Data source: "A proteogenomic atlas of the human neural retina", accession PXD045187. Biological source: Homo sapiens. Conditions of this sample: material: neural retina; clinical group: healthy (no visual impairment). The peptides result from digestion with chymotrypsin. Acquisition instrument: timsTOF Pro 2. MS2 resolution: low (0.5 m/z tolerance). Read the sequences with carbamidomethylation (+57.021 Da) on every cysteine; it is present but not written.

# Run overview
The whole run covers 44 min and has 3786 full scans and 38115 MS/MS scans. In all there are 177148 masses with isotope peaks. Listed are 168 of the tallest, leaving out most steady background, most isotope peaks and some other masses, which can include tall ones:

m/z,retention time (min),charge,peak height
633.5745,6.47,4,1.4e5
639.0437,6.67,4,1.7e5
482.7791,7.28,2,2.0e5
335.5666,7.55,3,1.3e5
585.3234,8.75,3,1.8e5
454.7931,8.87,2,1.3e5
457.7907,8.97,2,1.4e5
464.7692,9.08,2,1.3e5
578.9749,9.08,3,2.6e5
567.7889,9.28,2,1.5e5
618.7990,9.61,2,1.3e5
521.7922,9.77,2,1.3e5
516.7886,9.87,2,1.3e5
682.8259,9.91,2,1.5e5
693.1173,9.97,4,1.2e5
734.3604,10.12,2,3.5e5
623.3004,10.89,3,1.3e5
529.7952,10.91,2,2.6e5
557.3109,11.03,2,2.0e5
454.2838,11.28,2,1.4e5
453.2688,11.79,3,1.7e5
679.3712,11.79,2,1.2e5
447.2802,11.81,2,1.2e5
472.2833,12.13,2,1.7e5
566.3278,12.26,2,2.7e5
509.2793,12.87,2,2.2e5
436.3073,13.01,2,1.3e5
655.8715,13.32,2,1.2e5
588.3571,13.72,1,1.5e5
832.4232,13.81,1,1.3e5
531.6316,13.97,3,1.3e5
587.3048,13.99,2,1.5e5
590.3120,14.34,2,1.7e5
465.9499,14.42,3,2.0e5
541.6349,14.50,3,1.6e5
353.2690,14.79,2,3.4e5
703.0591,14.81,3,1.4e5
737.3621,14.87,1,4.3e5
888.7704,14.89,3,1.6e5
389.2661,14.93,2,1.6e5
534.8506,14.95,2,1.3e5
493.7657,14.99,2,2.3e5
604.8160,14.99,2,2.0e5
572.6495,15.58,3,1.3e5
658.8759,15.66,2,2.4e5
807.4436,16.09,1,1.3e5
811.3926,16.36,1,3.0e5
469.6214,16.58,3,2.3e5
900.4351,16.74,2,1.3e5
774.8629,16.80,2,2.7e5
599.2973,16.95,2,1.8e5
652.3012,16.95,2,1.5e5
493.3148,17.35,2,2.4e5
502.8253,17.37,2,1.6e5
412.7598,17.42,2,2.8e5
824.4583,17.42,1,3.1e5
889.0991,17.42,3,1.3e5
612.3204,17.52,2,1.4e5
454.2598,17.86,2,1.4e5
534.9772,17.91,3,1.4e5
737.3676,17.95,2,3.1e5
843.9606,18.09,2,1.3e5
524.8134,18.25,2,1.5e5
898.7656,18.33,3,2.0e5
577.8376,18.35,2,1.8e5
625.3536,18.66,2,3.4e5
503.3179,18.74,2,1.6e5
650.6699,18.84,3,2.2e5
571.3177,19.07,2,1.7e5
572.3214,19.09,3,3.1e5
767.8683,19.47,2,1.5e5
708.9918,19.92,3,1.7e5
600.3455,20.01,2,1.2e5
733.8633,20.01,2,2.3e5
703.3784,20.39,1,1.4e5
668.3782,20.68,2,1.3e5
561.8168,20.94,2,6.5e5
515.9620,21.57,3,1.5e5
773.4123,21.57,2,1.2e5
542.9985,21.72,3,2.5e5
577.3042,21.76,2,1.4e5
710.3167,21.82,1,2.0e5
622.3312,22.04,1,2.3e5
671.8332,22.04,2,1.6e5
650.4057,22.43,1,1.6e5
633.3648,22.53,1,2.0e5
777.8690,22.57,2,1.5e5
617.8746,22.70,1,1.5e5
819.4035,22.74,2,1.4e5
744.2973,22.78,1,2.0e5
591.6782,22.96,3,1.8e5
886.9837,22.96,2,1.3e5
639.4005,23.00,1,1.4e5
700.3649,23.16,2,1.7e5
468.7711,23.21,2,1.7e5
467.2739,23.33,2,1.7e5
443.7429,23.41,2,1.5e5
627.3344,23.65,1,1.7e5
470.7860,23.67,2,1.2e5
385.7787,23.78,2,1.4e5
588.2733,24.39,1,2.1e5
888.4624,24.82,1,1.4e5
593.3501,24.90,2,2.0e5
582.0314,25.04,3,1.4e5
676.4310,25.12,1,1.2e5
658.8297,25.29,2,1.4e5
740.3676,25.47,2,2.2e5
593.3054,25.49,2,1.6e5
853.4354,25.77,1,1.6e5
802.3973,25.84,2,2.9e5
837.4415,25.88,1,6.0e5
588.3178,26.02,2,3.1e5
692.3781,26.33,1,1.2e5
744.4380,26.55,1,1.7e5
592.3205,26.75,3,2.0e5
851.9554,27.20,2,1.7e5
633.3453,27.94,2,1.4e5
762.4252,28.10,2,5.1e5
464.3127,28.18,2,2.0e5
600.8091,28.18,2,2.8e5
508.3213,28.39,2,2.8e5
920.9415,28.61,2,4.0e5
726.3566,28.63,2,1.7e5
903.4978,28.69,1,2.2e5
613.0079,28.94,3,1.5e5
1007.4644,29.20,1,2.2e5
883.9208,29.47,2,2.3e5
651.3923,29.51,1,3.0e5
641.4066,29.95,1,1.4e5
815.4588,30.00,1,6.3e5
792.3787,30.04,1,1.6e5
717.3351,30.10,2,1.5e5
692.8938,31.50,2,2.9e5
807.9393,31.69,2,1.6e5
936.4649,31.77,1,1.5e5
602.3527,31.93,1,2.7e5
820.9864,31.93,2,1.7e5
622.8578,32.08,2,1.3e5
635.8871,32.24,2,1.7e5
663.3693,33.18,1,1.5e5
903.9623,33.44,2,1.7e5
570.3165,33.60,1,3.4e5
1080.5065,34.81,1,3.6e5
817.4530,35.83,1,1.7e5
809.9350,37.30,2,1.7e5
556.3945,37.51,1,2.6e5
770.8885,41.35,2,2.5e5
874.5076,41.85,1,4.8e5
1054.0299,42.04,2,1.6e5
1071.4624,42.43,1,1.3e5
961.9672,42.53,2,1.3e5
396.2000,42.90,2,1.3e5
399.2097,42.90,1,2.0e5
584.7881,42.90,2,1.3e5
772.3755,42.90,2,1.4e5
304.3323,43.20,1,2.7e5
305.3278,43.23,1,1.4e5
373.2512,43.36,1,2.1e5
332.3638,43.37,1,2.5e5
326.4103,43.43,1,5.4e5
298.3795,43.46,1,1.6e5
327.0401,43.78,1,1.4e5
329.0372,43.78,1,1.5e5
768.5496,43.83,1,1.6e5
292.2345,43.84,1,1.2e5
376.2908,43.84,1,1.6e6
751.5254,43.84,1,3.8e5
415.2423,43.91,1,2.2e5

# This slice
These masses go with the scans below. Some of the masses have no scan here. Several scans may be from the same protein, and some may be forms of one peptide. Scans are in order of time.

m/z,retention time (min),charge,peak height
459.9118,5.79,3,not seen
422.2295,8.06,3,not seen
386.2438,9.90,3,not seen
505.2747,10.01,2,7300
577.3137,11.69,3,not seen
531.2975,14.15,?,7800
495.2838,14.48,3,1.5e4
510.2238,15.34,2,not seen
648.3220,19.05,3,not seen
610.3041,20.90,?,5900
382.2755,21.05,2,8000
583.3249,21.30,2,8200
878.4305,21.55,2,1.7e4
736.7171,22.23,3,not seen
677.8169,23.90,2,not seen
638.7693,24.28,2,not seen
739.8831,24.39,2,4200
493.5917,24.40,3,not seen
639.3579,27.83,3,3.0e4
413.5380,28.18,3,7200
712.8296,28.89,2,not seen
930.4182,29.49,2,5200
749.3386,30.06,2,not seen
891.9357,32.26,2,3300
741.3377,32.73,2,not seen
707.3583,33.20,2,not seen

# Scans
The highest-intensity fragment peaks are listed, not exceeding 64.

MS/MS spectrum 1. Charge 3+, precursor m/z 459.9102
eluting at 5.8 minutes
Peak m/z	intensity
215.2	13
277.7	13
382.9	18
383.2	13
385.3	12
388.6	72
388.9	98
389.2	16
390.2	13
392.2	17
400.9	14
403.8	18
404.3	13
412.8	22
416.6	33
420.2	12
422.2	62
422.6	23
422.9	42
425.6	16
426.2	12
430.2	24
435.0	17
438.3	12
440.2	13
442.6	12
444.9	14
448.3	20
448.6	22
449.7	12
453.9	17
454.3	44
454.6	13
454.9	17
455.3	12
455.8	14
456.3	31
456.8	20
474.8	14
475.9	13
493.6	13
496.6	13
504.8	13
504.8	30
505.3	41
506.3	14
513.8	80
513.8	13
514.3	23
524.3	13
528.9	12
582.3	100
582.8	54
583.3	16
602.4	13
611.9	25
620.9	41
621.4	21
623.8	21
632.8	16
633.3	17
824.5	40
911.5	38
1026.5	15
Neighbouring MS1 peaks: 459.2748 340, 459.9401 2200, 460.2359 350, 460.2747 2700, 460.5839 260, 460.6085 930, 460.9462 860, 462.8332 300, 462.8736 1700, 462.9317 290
Candidates: {"LTHDSPSVRKTH": "99%"}
Ion assignments: b2 at 215.2; b5 2+ at 277.7; y3 at 385.3; y10 3+ at 388.9; y7 2+ at 412.8; y11 3+ at 422.2; precursor-H2O 3+ at 454.3; y8 2+ at 456.3; y9 2+ at 513.8; y4-NH3 at 524.3; y10 2+ at 582.3; b11 2+ at 611.9; y11 2+ at 632.8; y7 at 824.5; y8 at 911.5; y9 at 1026.5

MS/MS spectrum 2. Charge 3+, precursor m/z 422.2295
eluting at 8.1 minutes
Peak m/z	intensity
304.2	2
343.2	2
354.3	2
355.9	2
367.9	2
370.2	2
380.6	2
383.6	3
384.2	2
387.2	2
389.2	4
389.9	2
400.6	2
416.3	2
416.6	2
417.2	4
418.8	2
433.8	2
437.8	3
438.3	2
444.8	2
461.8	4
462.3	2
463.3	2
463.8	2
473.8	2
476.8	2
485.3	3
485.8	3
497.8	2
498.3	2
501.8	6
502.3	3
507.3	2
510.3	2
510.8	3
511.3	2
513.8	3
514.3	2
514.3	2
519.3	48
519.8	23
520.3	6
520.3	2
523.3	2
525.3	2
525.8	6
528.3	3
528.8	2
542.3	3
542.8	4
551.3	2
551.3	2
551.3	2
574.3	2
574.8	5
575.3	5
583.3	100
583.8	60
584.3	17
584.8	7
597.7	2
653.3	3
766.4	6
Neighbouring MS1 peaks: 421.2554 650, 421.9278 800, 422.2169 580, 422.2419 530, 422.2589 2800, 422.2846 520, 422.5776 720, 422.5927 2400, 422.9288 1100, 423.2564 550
Candidates: {"VKDRLGGRSGGY": "99%"}
Ion assignments: b3 at 343.2; y10 2+ at 519.3; y11 2+ at 583.3; y7 at 653.3; y8 at 766.4

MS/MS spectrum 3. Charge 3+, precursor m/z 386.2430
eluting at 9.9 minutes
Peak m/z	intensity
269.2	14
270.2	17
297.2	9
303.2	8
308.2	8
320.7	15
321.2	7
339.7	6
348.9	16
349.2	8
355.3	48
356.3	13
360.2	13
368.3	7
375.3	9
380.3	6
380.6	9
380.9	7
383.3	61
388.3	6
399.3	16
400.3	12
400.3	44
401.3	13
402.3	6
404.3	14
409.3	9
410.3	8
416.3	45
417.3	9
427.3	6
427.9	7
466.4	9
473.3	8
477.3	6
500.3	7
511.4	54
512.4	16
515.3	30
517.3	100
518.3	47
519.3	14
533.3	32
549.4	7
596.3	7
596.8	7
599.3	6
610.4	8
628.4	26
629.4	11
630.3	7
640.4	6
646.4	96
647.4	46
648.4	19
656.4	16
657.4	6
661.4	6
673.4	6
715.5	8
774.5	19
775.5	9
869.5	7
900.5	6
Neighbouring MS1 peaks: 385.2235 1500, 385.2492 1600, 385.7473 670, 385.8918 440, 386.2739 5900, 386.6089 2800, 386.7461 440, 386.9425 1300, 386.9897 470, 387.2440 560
Candidates: {"RIIKETQRL": "99%"}
Ion assignments: b2 at 270.2; b5 2+ at 320.7; a3 at 355.3; precursor-H2O 3+ at 380.6; b3 at 383.3; y3-NH3 at 399.3; y3 at 416.3; y3 isotope at 417.3; b4 at 511.4; b4 isotope at 512.4; y4 at 517.3; y4 isotope at 518.3; y5-H2O at 628.4; y5-H2O isotope at 629.4; b5 at 640.4; y5 at 646.4; y5 isotope at 647.4; y6 at 774.5; y6 isotope at 775.5; b7 at 869.5

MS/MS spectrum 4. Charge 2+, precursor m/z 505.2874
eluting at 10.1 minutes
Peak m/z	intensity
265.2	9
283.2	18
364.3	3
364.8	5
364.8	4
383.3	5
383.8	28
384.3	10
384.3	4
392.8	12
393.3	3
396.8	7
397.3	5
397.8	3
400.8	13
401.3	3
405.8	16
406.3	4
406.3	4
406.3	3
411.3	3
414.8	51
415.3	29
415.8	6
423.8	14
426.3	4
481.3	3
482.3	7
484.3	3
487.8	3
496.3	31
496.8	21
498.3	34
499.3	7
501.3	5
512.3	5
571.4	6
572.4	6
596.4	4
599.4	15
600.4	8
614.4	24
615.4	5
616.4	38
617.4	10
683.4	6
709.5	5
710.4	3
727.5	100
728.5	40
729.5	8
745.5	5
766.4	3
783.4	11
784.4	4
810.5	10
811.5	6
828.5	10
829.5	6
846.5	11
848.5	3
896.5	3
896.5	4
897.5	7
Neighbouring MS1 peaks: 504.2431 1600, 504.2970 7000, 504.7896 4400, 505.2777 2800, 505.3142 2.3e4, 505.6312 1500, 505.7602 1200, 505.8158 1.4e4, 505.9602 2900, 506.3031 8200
Candidates: {"ILRDTKTY": "99%"}
Ion assignments: y2-H2O at 265.2; y2 at 283.2; b3 at 383.3; y3-H2O at 393.3; y3 at 411.3; b7 2+ at 414.8; b4-NH3 at 481.3; precursor-H2O 2+ at 496.3; b4 at 498.3; b4 isotope at 499.3; y4 at 512.3; a5 at 571.4; b5 at 599.4; b5 isotope at 600.4; b6-H2O at 709.5; b6 at 727.5; b6 isotope at 728.5; y6-NH3 at 766.4; y6 at 783.4; y6 isotope at 784.4; b7-H2O at 810.5; b7 at 828.5; b7 isotope at 829.5; y7 at 896.5

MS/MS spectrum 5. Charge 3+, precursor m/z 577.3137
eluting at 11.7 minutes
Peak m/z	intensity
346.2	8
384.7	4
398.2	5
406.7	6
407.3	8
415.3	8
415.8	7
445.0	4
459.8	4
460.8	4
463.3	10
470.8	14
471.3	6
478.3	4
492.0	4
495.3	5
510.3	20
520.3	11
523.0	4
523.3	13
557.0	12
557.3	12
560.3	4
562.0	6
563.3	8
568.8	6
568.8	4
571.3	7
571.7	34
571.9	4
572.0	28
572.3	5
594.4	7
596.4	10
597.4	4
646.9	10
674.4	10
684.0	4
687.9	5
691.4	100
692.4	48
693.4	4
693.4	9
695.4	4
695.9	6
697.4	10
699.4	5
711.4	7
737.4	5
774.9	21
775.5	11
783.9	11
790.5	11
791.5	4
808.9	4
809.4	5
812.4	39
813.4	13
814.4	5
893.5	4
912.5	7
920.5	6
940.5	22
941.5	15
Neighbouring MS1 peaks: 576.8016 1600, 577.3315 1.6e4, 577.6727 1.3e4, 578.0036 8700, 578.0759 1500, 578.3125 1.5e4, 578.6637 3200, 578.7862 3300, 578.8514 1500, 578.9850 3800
Candidates: {"LARPGTTDQVPRQKY": "99%"}
Ion assignments: y7 2+ at 459.8; b9 2+ at 470.8; b5-NH3 at 478.3; b5 at 495.3; b10 2+ at 520.3; b11 2+ at 568.8; precursor-H2O 3+ at 571.7; y4 at 594.4; b6 at 596.4; b6 isotope at 597.4; y11 2+ or b12 2+ at 646.9; y5-NH3 at 674.4; y5 at 691.4; y5 isotope at 692.4; y12 2+ at 695.4; b7 at 697.4; b14 2+ at 774.9; y6 at 790.5; y6 isotope at 791.5; y14 2+ at 808.9; b8 at 812.4; b8 isotope at 813.4; b9 at 940.5; b9 isotope at 941.5

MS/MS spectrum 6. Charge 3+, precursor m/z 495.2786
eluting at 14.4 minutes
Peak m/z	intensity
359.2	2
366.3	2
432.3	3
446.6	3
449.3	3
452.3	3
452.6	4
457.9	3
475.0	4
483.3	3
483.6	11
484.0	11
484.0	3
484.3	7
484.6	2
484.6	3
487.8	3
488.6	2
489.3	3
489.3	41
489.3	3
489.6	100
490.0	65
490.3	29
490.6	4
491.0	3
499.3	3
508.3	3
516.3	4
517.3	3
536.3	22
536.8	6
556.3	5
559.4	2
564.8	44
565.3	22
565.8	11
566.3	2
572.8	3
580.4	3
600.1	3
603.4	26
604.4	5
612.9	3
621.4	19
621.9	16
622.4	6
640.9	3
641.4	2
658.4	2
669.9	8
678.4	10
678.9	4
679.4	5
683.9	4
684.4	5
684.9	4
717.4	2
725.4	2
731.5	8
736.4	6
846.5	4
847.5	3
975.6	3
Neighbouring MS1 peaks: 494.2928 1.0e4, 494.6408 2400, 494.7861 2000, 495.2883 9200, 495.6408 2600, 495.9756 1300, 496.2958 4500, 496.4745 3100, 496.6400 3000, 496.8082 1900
Candidates: {"QNLGPKDKSDRLL": "99%"}
Ion assignments: precursor-H2O 3+ at 489.6; y4 at 516.3; y9 2+ at 536.3; y10 2+ at 564.8; y5 at 603.4; y5 isotope at 604.4; y11 2+ at 621.4; y12 2+ at 678.4; y6 at 731.5; y7 at 846.5

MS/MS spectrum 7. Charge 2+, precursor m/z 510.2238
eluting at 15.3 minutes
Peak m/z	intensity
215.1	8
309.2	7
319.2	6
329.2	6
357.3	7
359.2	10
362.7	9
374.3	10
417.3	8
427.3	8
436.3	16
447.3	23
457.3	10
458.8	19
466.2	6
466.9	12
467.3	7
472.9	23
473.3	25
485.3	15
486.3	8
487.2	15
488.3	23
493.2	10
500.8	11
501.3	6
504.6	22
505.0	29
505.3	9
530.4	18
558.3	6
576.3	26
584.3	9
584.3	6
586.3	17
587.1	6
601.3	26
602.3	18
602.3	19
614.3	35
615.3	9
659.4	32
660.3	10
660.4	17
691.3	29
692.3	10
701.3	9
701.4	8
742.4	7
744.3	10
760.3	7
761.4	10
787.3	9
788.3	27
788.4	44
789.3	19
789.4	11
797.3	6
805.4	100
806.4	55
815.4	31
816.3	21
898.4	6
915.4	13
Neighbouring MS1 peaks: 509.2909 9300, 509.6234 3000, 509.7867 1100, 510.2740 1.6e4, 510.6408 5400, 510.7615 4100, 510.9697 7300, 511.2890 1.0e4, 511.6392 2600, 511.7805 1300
Candidates: {"DVNDEKNW": "99%"}
Ion assignments: b2 at 215.1; y2 at 319.2; b3 at 329.2; b4-NH3 at 427.3; y3 at 447.3; precursor-H2O 2+ at 501.3; y4-H2O at 558.3; y4 at 576.3; y5 at 691.3; y5 isotope at 692.3; b6 at 701.3; y6-H2O or a7 at 787.3; y6-NH3 at 788.3; b7-H2O at 797.3; y6 at 805.4; y6 isotope at 806.4; b7 at 815.4; b7 isotope at 816.3

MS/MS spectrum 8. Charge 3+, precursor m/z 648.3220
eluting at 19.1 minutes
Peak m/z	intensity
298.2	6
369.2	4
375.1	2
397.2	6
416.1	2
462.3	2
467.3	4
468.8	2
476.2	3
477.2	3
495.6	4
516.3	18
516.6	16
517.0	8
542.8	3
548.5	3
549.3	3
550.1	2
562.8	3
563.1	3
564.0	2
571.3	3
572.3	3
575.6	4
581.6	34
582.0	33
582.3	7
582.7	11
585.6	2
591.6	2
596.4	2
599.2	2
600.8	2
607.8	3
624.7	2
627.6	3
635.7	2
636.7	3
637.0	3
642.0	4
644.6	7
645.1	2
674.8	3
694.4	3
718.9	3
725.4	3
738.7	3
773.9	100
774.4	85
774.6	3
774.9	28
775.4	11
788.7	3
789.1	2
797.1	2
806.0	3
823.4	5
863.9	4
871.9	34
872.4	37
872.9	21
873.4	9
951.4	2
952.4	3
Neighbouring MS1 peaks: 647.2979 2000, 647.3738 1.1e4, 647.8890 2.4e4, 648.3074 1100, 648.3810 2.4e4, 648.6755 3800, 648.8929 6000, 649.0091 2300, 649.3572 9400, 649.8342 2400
Candidates: {"AEPVPGIKAEPDESNARY": "90%"}
Ion assignments: b3 at 298.2; b4 at 397.2; y14 3+ at 516.3; y16 3+ at 581.6; y14 2+ at 773.9; y16 2+ at 871.9; y8 at 951.4

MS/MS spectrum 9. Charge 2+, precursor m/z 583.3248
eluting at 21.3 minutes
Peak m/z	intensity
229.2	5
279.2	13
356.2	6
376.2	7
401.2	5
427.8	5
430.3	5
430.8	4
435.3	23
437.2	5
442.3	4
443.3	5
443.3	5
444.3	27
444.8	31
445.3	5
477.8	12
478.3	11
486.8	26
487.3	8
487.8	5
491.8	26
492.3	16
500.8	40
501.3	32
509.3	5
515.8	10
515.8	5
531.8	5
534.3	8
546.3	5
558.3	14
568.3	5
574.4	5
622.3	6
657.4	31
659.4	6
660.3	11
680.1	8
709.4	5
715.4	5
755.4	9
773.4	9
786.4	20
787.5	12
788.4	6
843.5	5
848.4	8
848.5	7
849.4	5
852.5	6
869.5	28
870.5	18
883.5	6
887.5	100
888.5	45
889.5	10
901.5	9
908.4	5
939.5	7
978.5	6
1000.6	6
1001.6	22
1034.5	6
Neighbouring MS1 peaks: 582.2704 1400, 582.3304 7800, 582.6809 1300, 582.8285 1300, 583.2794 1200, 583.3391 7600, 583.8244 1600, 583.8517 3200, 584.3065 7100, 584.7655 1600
Candidates: {"VKKSDVETIF": "99%"}
Ion assignments: y2 at 279.2; b3 at 356.2; b4 at 443.3; b8 2+ at 444.3; b9 2+ at 500.8; y4 at 509.3; b5 at 558.3; precursor-H2O 2+ at 574.4; b6 at 657.4; b7 at 786.4; b7 isotope at 787.5; b8-H2O at 869.5; b8 at 887.5; b8 isotope at 888.5; b9 at 1000.6

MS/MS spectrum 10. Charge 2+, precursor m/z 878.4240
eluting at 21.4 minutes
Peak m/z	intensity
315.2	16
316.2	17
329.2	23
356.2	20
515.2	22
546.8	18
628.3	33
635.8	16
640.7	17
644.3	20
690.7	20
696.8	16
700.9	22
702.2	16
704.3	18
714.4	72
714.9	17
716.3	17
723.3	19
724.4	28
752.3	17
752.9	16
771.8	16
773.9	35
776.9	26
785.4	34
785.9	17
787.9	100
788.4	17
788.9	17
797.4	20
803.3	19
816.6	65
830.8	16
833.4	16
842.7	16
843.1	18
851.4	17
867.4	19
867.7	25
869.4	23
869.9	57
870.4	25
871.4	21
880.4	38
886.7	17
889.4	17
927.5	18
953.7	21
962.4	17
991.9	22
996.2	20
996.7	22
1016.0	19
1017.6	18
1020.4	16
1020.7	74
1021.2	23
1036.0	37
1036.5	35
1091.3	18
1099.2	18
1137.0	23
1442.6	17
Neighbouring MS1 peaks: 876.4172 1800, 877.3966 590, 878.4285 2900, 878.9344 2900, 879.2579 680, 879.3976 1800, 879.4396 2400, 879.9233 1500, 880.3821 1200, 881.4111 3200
Candidates: {"ADKPETTKEQLGEFY": "95%"}
Ion assignments: b3 at 315.2; y2 at 329.2; y4 at 515.2; y5 at 628.3; b13 2+ at 714.4; y13 2+ at 785.4; b14 2+ at 787.9; y14 2+ at 843.1; y7-H2O at 867.4; precursor-H2O 2+ at 869.4

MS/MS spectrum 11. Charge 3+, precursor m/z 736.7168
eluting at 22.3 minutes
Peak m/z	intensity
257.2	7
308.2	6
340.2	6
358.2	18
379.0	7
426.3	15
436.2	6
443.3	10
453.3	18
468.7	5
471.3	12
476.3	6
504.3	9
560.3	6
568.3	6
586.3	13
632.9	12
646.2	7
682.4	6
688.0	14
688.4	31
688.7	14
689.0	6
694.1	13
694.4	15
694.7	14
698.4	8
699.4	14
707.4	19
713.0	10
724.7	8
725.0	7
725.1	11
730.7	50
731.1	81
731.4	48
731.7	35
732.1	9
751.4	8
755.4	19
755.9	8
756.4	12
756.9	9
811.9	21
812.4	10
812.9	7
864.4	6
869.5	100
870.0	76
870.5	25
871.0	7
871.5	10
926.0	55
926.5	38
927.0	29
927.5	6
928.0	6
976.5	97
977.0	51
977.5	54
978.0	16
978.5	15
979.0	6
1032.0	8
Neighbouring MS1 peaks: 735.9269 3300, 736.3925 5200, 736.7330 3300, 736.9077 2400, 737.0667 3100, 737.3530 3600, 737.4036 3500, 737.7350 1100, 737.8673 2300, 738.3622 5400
Candidates: {"AGQTLDINMAGEPKPDRPKGL": "90%"}
Ion assignments: b3 at 257.2; b4-H2O at 340.2; b4 at 358.2; a5 at 443.3; b5-H2O at 453.3; b5 at 471.3; y9 2+ or y14 3+ at 504.3; b6-H2O at 568.3; b6 at 586.3; y12 2+ at 632.9; b7-NH3 at 682.4; y19 3+ at 694.4; y13 2+ at 698.4; b7 at 699.4; precursor-H2O 3+ at 731.1; y14 2+ at 755.4; y15 2+ at 811.9; y16 2+ at 869.5; y17 2+ at 926.0; y18 2+ at 976.5

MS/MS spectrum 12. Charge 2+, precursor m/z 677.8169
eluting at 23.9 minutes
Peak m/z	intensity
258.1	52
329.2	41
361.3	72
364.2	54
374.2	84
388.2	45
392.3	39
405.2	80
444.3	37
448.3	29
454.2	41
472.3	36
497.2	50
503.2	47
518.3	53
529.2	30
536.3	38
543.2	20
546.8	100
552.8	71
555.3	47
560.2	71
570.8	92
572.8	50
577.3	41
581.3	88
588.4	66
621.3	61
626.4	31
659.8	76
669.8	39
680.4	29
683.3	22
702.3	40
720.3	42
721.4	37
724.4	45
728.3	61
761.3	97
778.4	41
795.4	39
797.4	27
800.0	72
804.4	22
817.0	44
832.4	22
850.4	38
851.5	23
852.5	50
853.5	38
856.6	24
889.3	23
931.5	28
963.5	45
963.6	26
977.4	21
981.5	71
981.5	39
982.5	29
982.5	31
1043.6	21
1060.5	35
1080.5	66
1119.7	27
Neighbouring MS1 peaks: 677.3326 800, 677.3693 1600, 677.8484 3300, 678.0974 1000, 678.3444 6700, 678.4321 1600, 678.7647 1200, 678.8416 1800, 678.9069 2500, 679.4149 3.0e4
Candidates: {"CNVEGAFESKTL": "99%"}
Ion assignments: y3 at 361.3; b3 at 374.2; y4 at 448.3; b4 at 503.2; b5-NH3 at 543.2; b5 at 560.2; y5 at 577.3; y6 at 724.4; y7 at 795.4; y8 at 852.5; b8-H2O at 889.3; y9-H2O at 963.6; b9-NH3 at 977.4; y9 at 981.5; y10 at 1080.5

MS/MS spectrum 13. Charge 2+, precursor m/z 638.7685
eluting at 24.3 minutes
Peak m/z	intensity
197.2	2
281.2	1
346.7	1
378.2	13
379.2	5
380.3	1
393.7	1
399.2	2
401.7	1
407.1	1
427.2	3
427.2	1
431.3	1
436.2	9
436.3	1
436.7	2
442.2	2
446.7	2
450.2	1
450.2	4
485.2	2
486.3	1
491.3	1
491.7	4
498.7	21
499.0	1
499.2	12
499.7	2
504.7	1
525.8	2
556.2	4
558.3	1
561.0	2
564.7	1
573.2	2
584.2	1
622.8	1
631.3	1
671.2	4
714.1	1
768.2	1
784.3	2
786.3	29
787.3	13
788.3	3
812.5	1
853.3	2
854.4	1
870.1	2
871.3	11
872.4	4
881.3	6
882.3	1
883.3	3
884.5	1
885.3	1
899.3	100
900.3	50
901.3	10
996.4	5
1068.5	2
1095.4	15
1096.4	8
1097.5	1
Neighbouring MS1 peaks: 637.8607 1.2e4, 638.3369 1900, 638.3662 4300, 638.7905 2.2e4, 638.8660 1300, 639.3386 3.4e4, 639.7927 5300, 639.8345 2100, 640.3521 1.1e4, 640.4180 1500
Candidates: {"DSSHEDDLPVY": "99%"}
Ion assignments: y3 at 378.2; y3 isotope at 379.2; b4 at 427.2; b8 2+ at 450.2; b9 2+ at 498.7; b5 at 556.2; b6 at 671.2; b7 at 786.3; b7 isotope at 787.3; a8 at 871.3; b8-H2O at 881.3; b8-H2O isotope at 882.3; b8 at 899.3; b8 isotope at 900.3; b9 at 996.4; b10 at 1095.4; b10 isotope at 1096.4

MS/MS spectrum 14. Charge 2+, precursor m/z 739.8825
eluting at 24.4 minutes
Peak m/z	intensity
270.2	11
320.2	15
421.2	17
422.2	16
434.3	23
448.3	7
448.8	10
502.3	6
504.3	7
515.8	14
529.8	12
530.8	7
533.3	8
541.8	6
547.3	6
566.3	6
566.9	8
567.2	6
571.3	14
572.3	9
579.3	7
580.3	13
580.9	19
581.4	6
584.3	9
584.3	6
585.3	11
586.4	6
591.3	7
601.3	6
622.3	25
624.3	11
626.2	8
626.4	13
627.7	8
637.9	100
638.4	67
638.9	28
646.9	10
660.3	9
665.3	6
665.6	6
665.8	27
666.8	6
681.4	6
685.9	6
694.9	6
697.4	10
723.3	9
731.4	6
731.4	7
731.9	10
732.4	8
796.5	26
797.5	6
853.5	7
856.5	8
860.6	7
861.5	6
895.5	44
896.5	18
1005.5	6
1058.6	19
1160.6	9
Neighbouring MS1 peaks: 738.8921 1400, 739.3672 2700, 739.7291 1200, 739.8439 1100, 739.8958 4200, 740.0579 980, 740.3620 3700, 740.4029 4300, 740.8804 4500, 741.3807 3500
Candidates: {"RIPKSDVVYTDW": "99%"}
Ion assignments: b2 at 270.2; y2 at 320.2; y3 at 421.2; b9 2+ at 529.8; y4-H2O at 566.3; b10 2+ at 580.3; y4 at 584.3; b11 2+ at 637.9; y5-H2O at 665.3; b6 at 697.4; b7 at 796.5; b7 isotope at 797.5; b8 at 895.5; b8 isotope at 896.5; b9 at 1058.6

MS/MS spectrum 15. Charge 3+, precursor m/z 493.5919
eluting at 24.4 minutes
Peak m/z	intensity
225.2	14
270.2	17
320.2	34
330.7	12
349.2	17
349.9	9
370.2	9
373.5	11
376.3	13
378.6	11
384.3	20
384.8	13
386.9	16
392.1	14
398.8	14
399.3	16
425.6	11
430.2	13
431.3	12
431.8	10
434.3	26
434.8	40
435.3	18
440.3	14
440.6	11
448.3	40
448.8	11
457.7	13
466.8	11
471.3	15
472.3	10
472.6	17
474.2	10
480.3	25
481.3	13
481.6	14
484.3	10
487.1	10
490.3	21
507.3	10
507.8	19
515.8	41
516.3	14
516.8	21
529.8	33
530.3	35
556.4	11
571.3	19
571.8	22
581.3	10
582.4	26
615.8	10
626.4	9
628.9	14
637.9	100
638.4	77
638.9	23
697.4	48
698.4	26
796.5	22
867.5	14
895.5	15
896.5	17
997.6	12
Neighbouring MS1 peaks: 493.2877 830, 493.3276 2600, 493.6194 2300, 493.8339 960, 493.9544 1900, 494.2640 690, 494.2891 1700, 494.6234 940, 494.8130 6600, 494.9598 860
The same neutral mass as scan 14, in a different charge state and at about the same time. Shared peaks include that scan's b2, b6, b7, b8, b9 2+, b11 2+ and y2.
Candidates: {"RIPKSDVVYTDW": "99%"}
Ion assignments: b2 at 270.2; y2 at 320.2; b6 2+ or b3-H2O at 349.2; b7 2+ at 398.8; b8 2+ at 448.3; b9 2+ at 529.8; b5 at 582.4; b11 2+ at 637.9; b6 at 697.4; b6 isotope at 698.4; b7 at 796.5; b8 at 895.5

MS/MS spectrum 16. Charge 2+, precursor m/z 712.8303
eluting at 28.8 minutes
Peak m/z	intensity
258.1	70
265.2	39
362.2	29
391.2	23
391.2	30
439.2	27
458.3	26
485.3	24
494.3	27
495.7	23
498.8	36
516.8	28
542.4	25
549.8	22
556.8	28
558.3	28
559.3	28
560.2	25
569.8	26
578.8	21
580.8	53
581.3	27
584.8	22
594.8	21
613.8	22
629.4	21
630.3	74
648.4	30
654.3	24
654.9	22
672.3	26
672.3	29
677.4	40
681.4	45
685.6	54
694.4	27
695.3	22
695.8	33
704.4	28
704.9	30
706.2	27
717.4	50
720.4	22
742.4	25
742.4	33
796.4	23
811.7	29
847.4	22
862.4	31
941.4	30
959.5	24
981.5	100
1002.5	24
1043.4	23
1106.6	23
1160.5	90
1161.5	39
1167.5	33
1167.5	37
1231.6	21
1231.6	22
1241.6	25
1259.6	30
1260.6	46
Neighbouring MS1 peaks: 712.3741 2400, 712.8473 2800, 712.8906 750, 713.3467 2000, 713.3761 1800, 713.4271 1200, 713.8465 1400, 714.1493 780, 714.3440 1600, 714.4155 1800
Candidates: unknown

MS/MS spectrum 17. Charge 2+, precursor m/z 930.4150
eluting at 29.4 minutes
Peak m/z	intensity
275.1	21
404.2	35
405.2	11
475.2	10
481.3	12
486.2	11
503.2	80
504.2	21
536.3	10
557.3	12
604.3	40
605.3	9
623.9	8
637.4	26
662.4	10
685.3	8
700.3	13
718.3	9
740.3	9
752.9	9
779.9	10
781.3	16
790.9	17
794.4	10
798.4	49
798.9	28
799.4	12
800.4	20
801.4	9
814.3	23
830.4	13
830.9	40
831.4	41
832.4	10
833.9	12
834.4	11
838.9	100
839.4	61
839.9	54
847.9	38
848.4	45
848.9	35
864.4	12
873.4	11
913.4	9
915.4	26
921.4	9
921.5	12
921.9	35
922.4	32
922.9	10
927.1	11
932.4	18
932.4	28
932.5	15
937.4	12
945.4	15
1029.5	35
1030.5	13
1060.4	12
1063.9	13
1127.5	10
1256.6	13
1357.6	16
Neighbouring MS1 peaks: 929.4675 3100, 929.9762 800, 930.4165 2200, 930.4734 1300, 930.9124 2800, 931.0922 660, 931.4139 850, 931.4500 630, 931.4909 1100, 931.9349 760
Candidates: {"NCEVTNLNDYRESVF": "99%"}
Ion assignments: b2 at 275.1; b3 at 404.2; b3 isotope at 405.2; a4 at 475.2; y4 at 481.3; b4-NH3 at 486.2; b4 at 503.2; b4 isotope at 504.2; b5 at 604.3; b5 isotope at 605.3; y5 at 637.4; b6-H2O at 700.3; b6 at 718.3; b13 2+ at 798.4; y6 at 800.4; y6 isotope at 801.4; b7-NH3 at 814.3; b7 at 831.4; b7 isotope at 832.4; b14 2+ at 847.9; y14 2+ at 873.4; y7 at 915.4; precursor-H2O 2+ at 921.9; b8 at 945.4; y8 at 1029.5; y8 isotope at 1030.5; b9 at 1060.4; y10 at 1256.6; y11 at 1357.6

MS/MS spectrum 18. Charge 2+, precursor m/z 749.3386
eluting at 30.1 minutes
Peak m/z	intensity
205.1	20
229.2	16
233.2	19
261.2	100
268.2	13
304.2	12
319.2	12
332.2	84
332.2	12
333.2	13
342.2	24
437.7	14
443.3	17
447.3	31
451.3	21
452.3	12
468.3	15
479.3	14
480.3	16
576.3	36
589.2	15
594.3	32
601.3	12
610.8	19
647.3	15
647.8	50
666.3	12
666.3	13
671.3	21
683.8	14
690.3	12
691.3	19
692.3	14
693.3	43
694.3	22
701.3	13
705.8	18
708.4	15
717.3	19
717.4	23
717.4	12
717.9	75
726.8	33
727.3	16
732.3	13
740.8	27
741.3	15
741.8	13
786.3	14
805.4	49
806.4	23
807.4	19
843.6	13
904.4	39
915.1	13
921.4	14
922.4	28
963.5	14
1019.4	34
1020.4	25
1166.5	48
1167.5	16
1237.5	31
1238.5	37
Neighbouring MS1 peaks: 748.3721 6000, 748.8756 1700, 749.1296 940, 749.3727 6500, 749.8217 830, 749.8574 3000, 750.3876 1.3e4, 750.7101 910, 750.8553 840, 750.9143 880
Compared with scan 7, the neutral mass is about 478.23 Da heavier. Recurring here: that scan's y2, y3, y4, y5 and y6. Moved by the same mass: scan 7's b2 to 693.3 (b6 here).
Candidates: {"M[+15.9949]LAFDVNDEKNW": "99%"}
Ion assignments: y1 at 205.1; a2 at 233.2; b2 at 261.2; a3 at 304.2; y2 at 319.2; b3 at 332.2; y3 at 447.3; a4 at 451.3; b4 at 479.3; y4 at 576.3; b5 at 594.3; b11 2+ at 647.3; y5 at 691.3; b6 at 693.3; b6 isotope at 694.3; y6 at 805.4; y6 isotope at 806.4; y7 at 904.4; b8 at 922.4; y8 at 1019.4; y8 isotope at 1020.4; y9 at 1166.5; y9 isotope at 1167.5; y10 at 1237.5

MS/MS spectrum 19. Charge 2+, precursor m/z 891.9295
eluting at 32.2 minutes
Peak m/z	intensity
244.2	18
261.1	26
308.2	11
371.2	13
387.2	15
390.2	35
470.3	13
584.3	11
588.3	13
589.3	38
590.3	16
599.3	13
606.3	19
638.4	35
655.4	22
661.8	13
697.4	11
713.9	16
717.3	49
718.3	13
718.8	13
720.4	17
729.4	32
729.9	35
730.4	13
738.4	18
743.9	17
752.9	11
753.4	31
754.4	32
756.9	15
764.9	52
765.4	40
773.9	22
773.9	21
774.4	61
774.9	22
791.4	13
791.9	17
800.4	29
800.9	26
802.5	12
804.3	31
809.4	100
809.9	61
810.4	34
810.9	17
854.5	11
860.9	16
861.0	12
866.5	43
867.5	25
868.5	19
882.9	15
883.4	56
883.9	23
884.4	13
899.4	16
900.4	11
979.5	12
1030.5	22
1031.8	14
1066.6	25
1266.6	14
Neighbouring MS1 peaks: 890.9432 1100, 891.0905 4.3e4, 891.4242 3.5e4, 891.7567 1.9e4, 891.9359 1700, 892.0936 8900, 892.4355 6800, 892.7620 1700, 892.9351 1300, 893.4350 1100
Candidates: {"MEEQAQSLIDKTTAAF": "99%"}
Ion assignments: b2 at 261.1; y3 at 308.2; b3 at 390.2; b5 at 589.3; b5 isotope at 590.3; y6 at 638.4; y13 2+ at 697.4; b6 at 717.3; b6 isotope at 718.3; b13 2+ at 738.4; y7 at 753.4; b14 2+ at 773.9; b7 at 804.3; b15 2+ at 809.4; y8 at 866.5; y8 isotope at 867.5; precursor-H2O 2+ at 883.4; b8-H2O at 899.4; y9 at 979.5; b9 at 1030.5; y10 at 1066.6

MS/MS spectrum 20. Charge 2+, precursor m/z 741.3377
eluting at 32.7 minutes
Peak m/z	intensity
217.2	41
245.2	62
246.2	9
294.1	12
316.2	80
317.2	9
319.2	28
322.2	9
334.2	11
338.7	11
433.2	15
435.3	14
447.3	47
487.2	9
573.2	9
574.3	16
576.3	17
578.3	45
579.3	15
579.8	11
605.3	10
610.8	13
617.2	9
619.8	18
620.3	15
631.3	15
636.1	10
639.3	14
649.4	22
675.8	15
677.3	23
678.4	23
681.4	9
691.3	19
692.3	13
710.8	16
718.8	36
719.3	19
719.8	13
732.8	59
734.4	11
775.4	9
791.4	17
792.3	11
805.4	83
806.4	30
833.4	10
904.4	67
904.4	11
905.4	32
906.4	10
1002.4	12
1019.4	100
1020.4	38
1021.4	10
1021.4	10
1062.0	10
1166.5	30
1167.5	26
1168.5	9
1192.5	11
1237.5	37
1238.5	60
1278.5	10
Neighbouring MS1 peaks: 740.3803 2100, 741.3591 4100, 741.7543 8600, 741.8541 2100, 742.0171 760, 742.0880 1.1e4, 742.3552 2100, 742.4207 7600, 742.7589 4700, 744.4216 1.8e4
Compared with scan 18, this peptide measures about 16.00 Da lighter. Shared peaks include that scan's y3, y4, y5, y6, y7, y8, y9 and y10. Shifted by that mass, divided by the ion's charge: that scan's b2 to 245.2, b3 to 316.2, b5 to 578.3, b6 to 677.3, b11 2+ to 639.3.
Candidates: {"MLAFDVNDEKNW": "99%"}
Ion assignments: a2 at 217.2; b2 at 245.2; b3 at 316.2; y2 at 319.2; a4 at 435.3; y3 at 447.3; y4 at 576.3; b5 at 578.3; b5 isotope at 579.3; b11 2+ at 639.3; a6 at 649.4; y11 2+ at 675.8; b6 at 677.3; y5 at 691.3; b7 at 791.4; b7 isotope at 792.3; y6 at 805.4; y6 isotope at 806.4; y7 at 904.4; y8-NH3 at 1002.4; y8 at 1019.4; y8 isotope at 1020.4; y9 at 1166.5; y9 isotope at 1167.5; y10 at 1237.5

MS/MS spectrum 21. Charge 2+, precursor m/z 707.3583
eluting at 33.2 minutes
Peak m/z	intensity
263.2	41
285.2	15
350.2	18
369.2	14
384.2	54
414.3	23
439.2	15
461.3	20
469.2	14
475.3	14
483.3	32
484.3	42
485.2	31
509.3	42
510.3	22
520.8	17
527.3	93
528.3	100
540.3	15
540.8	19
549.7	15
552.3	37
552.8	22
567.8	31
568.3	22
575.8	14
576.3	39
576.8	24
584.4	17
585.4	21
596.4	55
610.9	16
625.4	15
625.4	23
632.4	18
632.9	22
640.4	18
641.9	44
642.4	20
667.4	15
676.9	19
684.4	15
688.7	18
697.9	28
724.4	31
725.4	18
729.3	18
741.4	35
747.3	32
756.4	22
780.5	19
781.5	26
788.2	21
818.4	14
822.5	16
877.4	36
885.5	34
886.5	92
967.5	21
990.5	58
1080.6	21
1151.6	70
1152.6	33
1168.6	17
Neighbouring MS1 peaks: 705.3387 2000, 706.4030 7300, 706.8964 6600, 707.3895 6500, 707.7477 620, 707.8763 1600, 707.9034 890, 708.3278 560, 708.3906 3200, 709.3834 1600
Candidates: {"FHVVIAGPQDSPF": "99%"}
Ion assignments: y2 at 263.2; b2 at 285.2; y3 at 350.2; b3 at 384.2; b9 2+ at 475.3; b4 at 483.3; a5 at 568.3; b5 at 596.4; b6 at 667.4; b7 at 724.4; b7 isotope at 725.4; y7-H2O at 729.3; y7 at 747.3; y8 at 818.4; b11 at 1151.6; b11 isotope at 1152.6

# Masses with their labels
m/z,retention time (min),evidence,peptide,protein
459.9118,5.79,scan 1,LTHDSPSVRKTH,SNRPC
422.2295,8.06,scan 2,VKDRLGGRSGGY,PDIA6
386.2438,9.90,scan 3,RIIKETQRL,UBE2N (or a close relative)
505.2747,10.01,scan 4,ILRDTKTY,ORM1
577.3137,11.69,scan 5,LARPGTTDQVPRQKY,DPYSL3
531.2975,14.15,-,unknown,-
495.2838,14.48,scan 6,QNLGPKDKSDRLL,DPYSL3
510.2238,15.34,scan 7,DVNDEKNW,ORM1
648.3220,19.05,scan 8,AEPVPGIKAEPDESNARY,UBE2N (or a close relative)
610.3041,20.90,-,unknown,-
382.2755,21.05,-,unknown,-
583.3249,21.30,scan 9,VKKSDVETIF,RALY
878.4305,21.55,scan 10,ADKPETTKEQLGEFY,ORM1 (or a close relative)
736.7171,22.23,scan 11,AGQTLDINMAGEPKPDRPKGL,RALY
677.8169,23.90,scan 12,CNVEGAFESKTL,DPYSL3
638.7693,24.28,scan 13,DSSHEDDLPVY,DPYSL3
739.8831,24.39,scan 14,RIPKSDVVYTDW,ORM1
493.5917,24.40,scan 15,RIPKSDVVYTDW,ORM1
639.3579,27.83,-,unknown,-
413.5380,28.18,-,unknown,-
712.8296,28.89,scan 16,unknown,-
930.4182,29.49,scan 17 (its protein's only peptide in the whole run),NCEVTNLNDYRESVF,ANP32B (rests on one peptide)
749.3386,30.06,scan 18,M[+15.9949]LAFDVNDEKNW,ORM1
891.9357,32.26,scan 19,MEEQAQSLIDKTTAAF,SNRPC
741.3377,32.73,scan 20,MLAFDVNDEKNW,ORM1
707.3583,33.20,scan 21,FHVVIAGPQDSPF,UBE2N

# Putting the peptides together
- Scans 1 and 19: 2 peptides of U1 small nuclear ribonucleoprotein C (SNRPC, P09234). These scans cover residues 13-24 and 42-57 of its 159 residues.
- Scans 3, 8 and 21: 3 peptides of Ubiquitin-conjugating enzyme E2 N (UBE2N, P61088). These scans cover residues 7-15 and 17-47 of its 152 residues. 2 of the peptides could also come from a close relative.
- Scans 4, 7, 10, 14, 15, 18 and 20: 5 peptides of Alpha-1-acid glycoprotein 1 (ORM1, P02763). These scans cover residues 121-140, 146-160 and 167-178 of its 201 residues. 1 of the peptides could also come from a close relative.
- Scans 5, 6, 12 and 13: 4 peptides of Isoform LCRMP-4 of Dihydropyrimidinase-related protein 3 (DPYSL3, Q14195-2). These scans cover residues 9-34, 39-50 and 120-132 of its 684 residues.
- Scans 9 and 11: 2 peptides of RNA-binding protein Raly (RALY, Q9UKM9). These scans cover residues 33-42 and 81-101 of its 306 residues.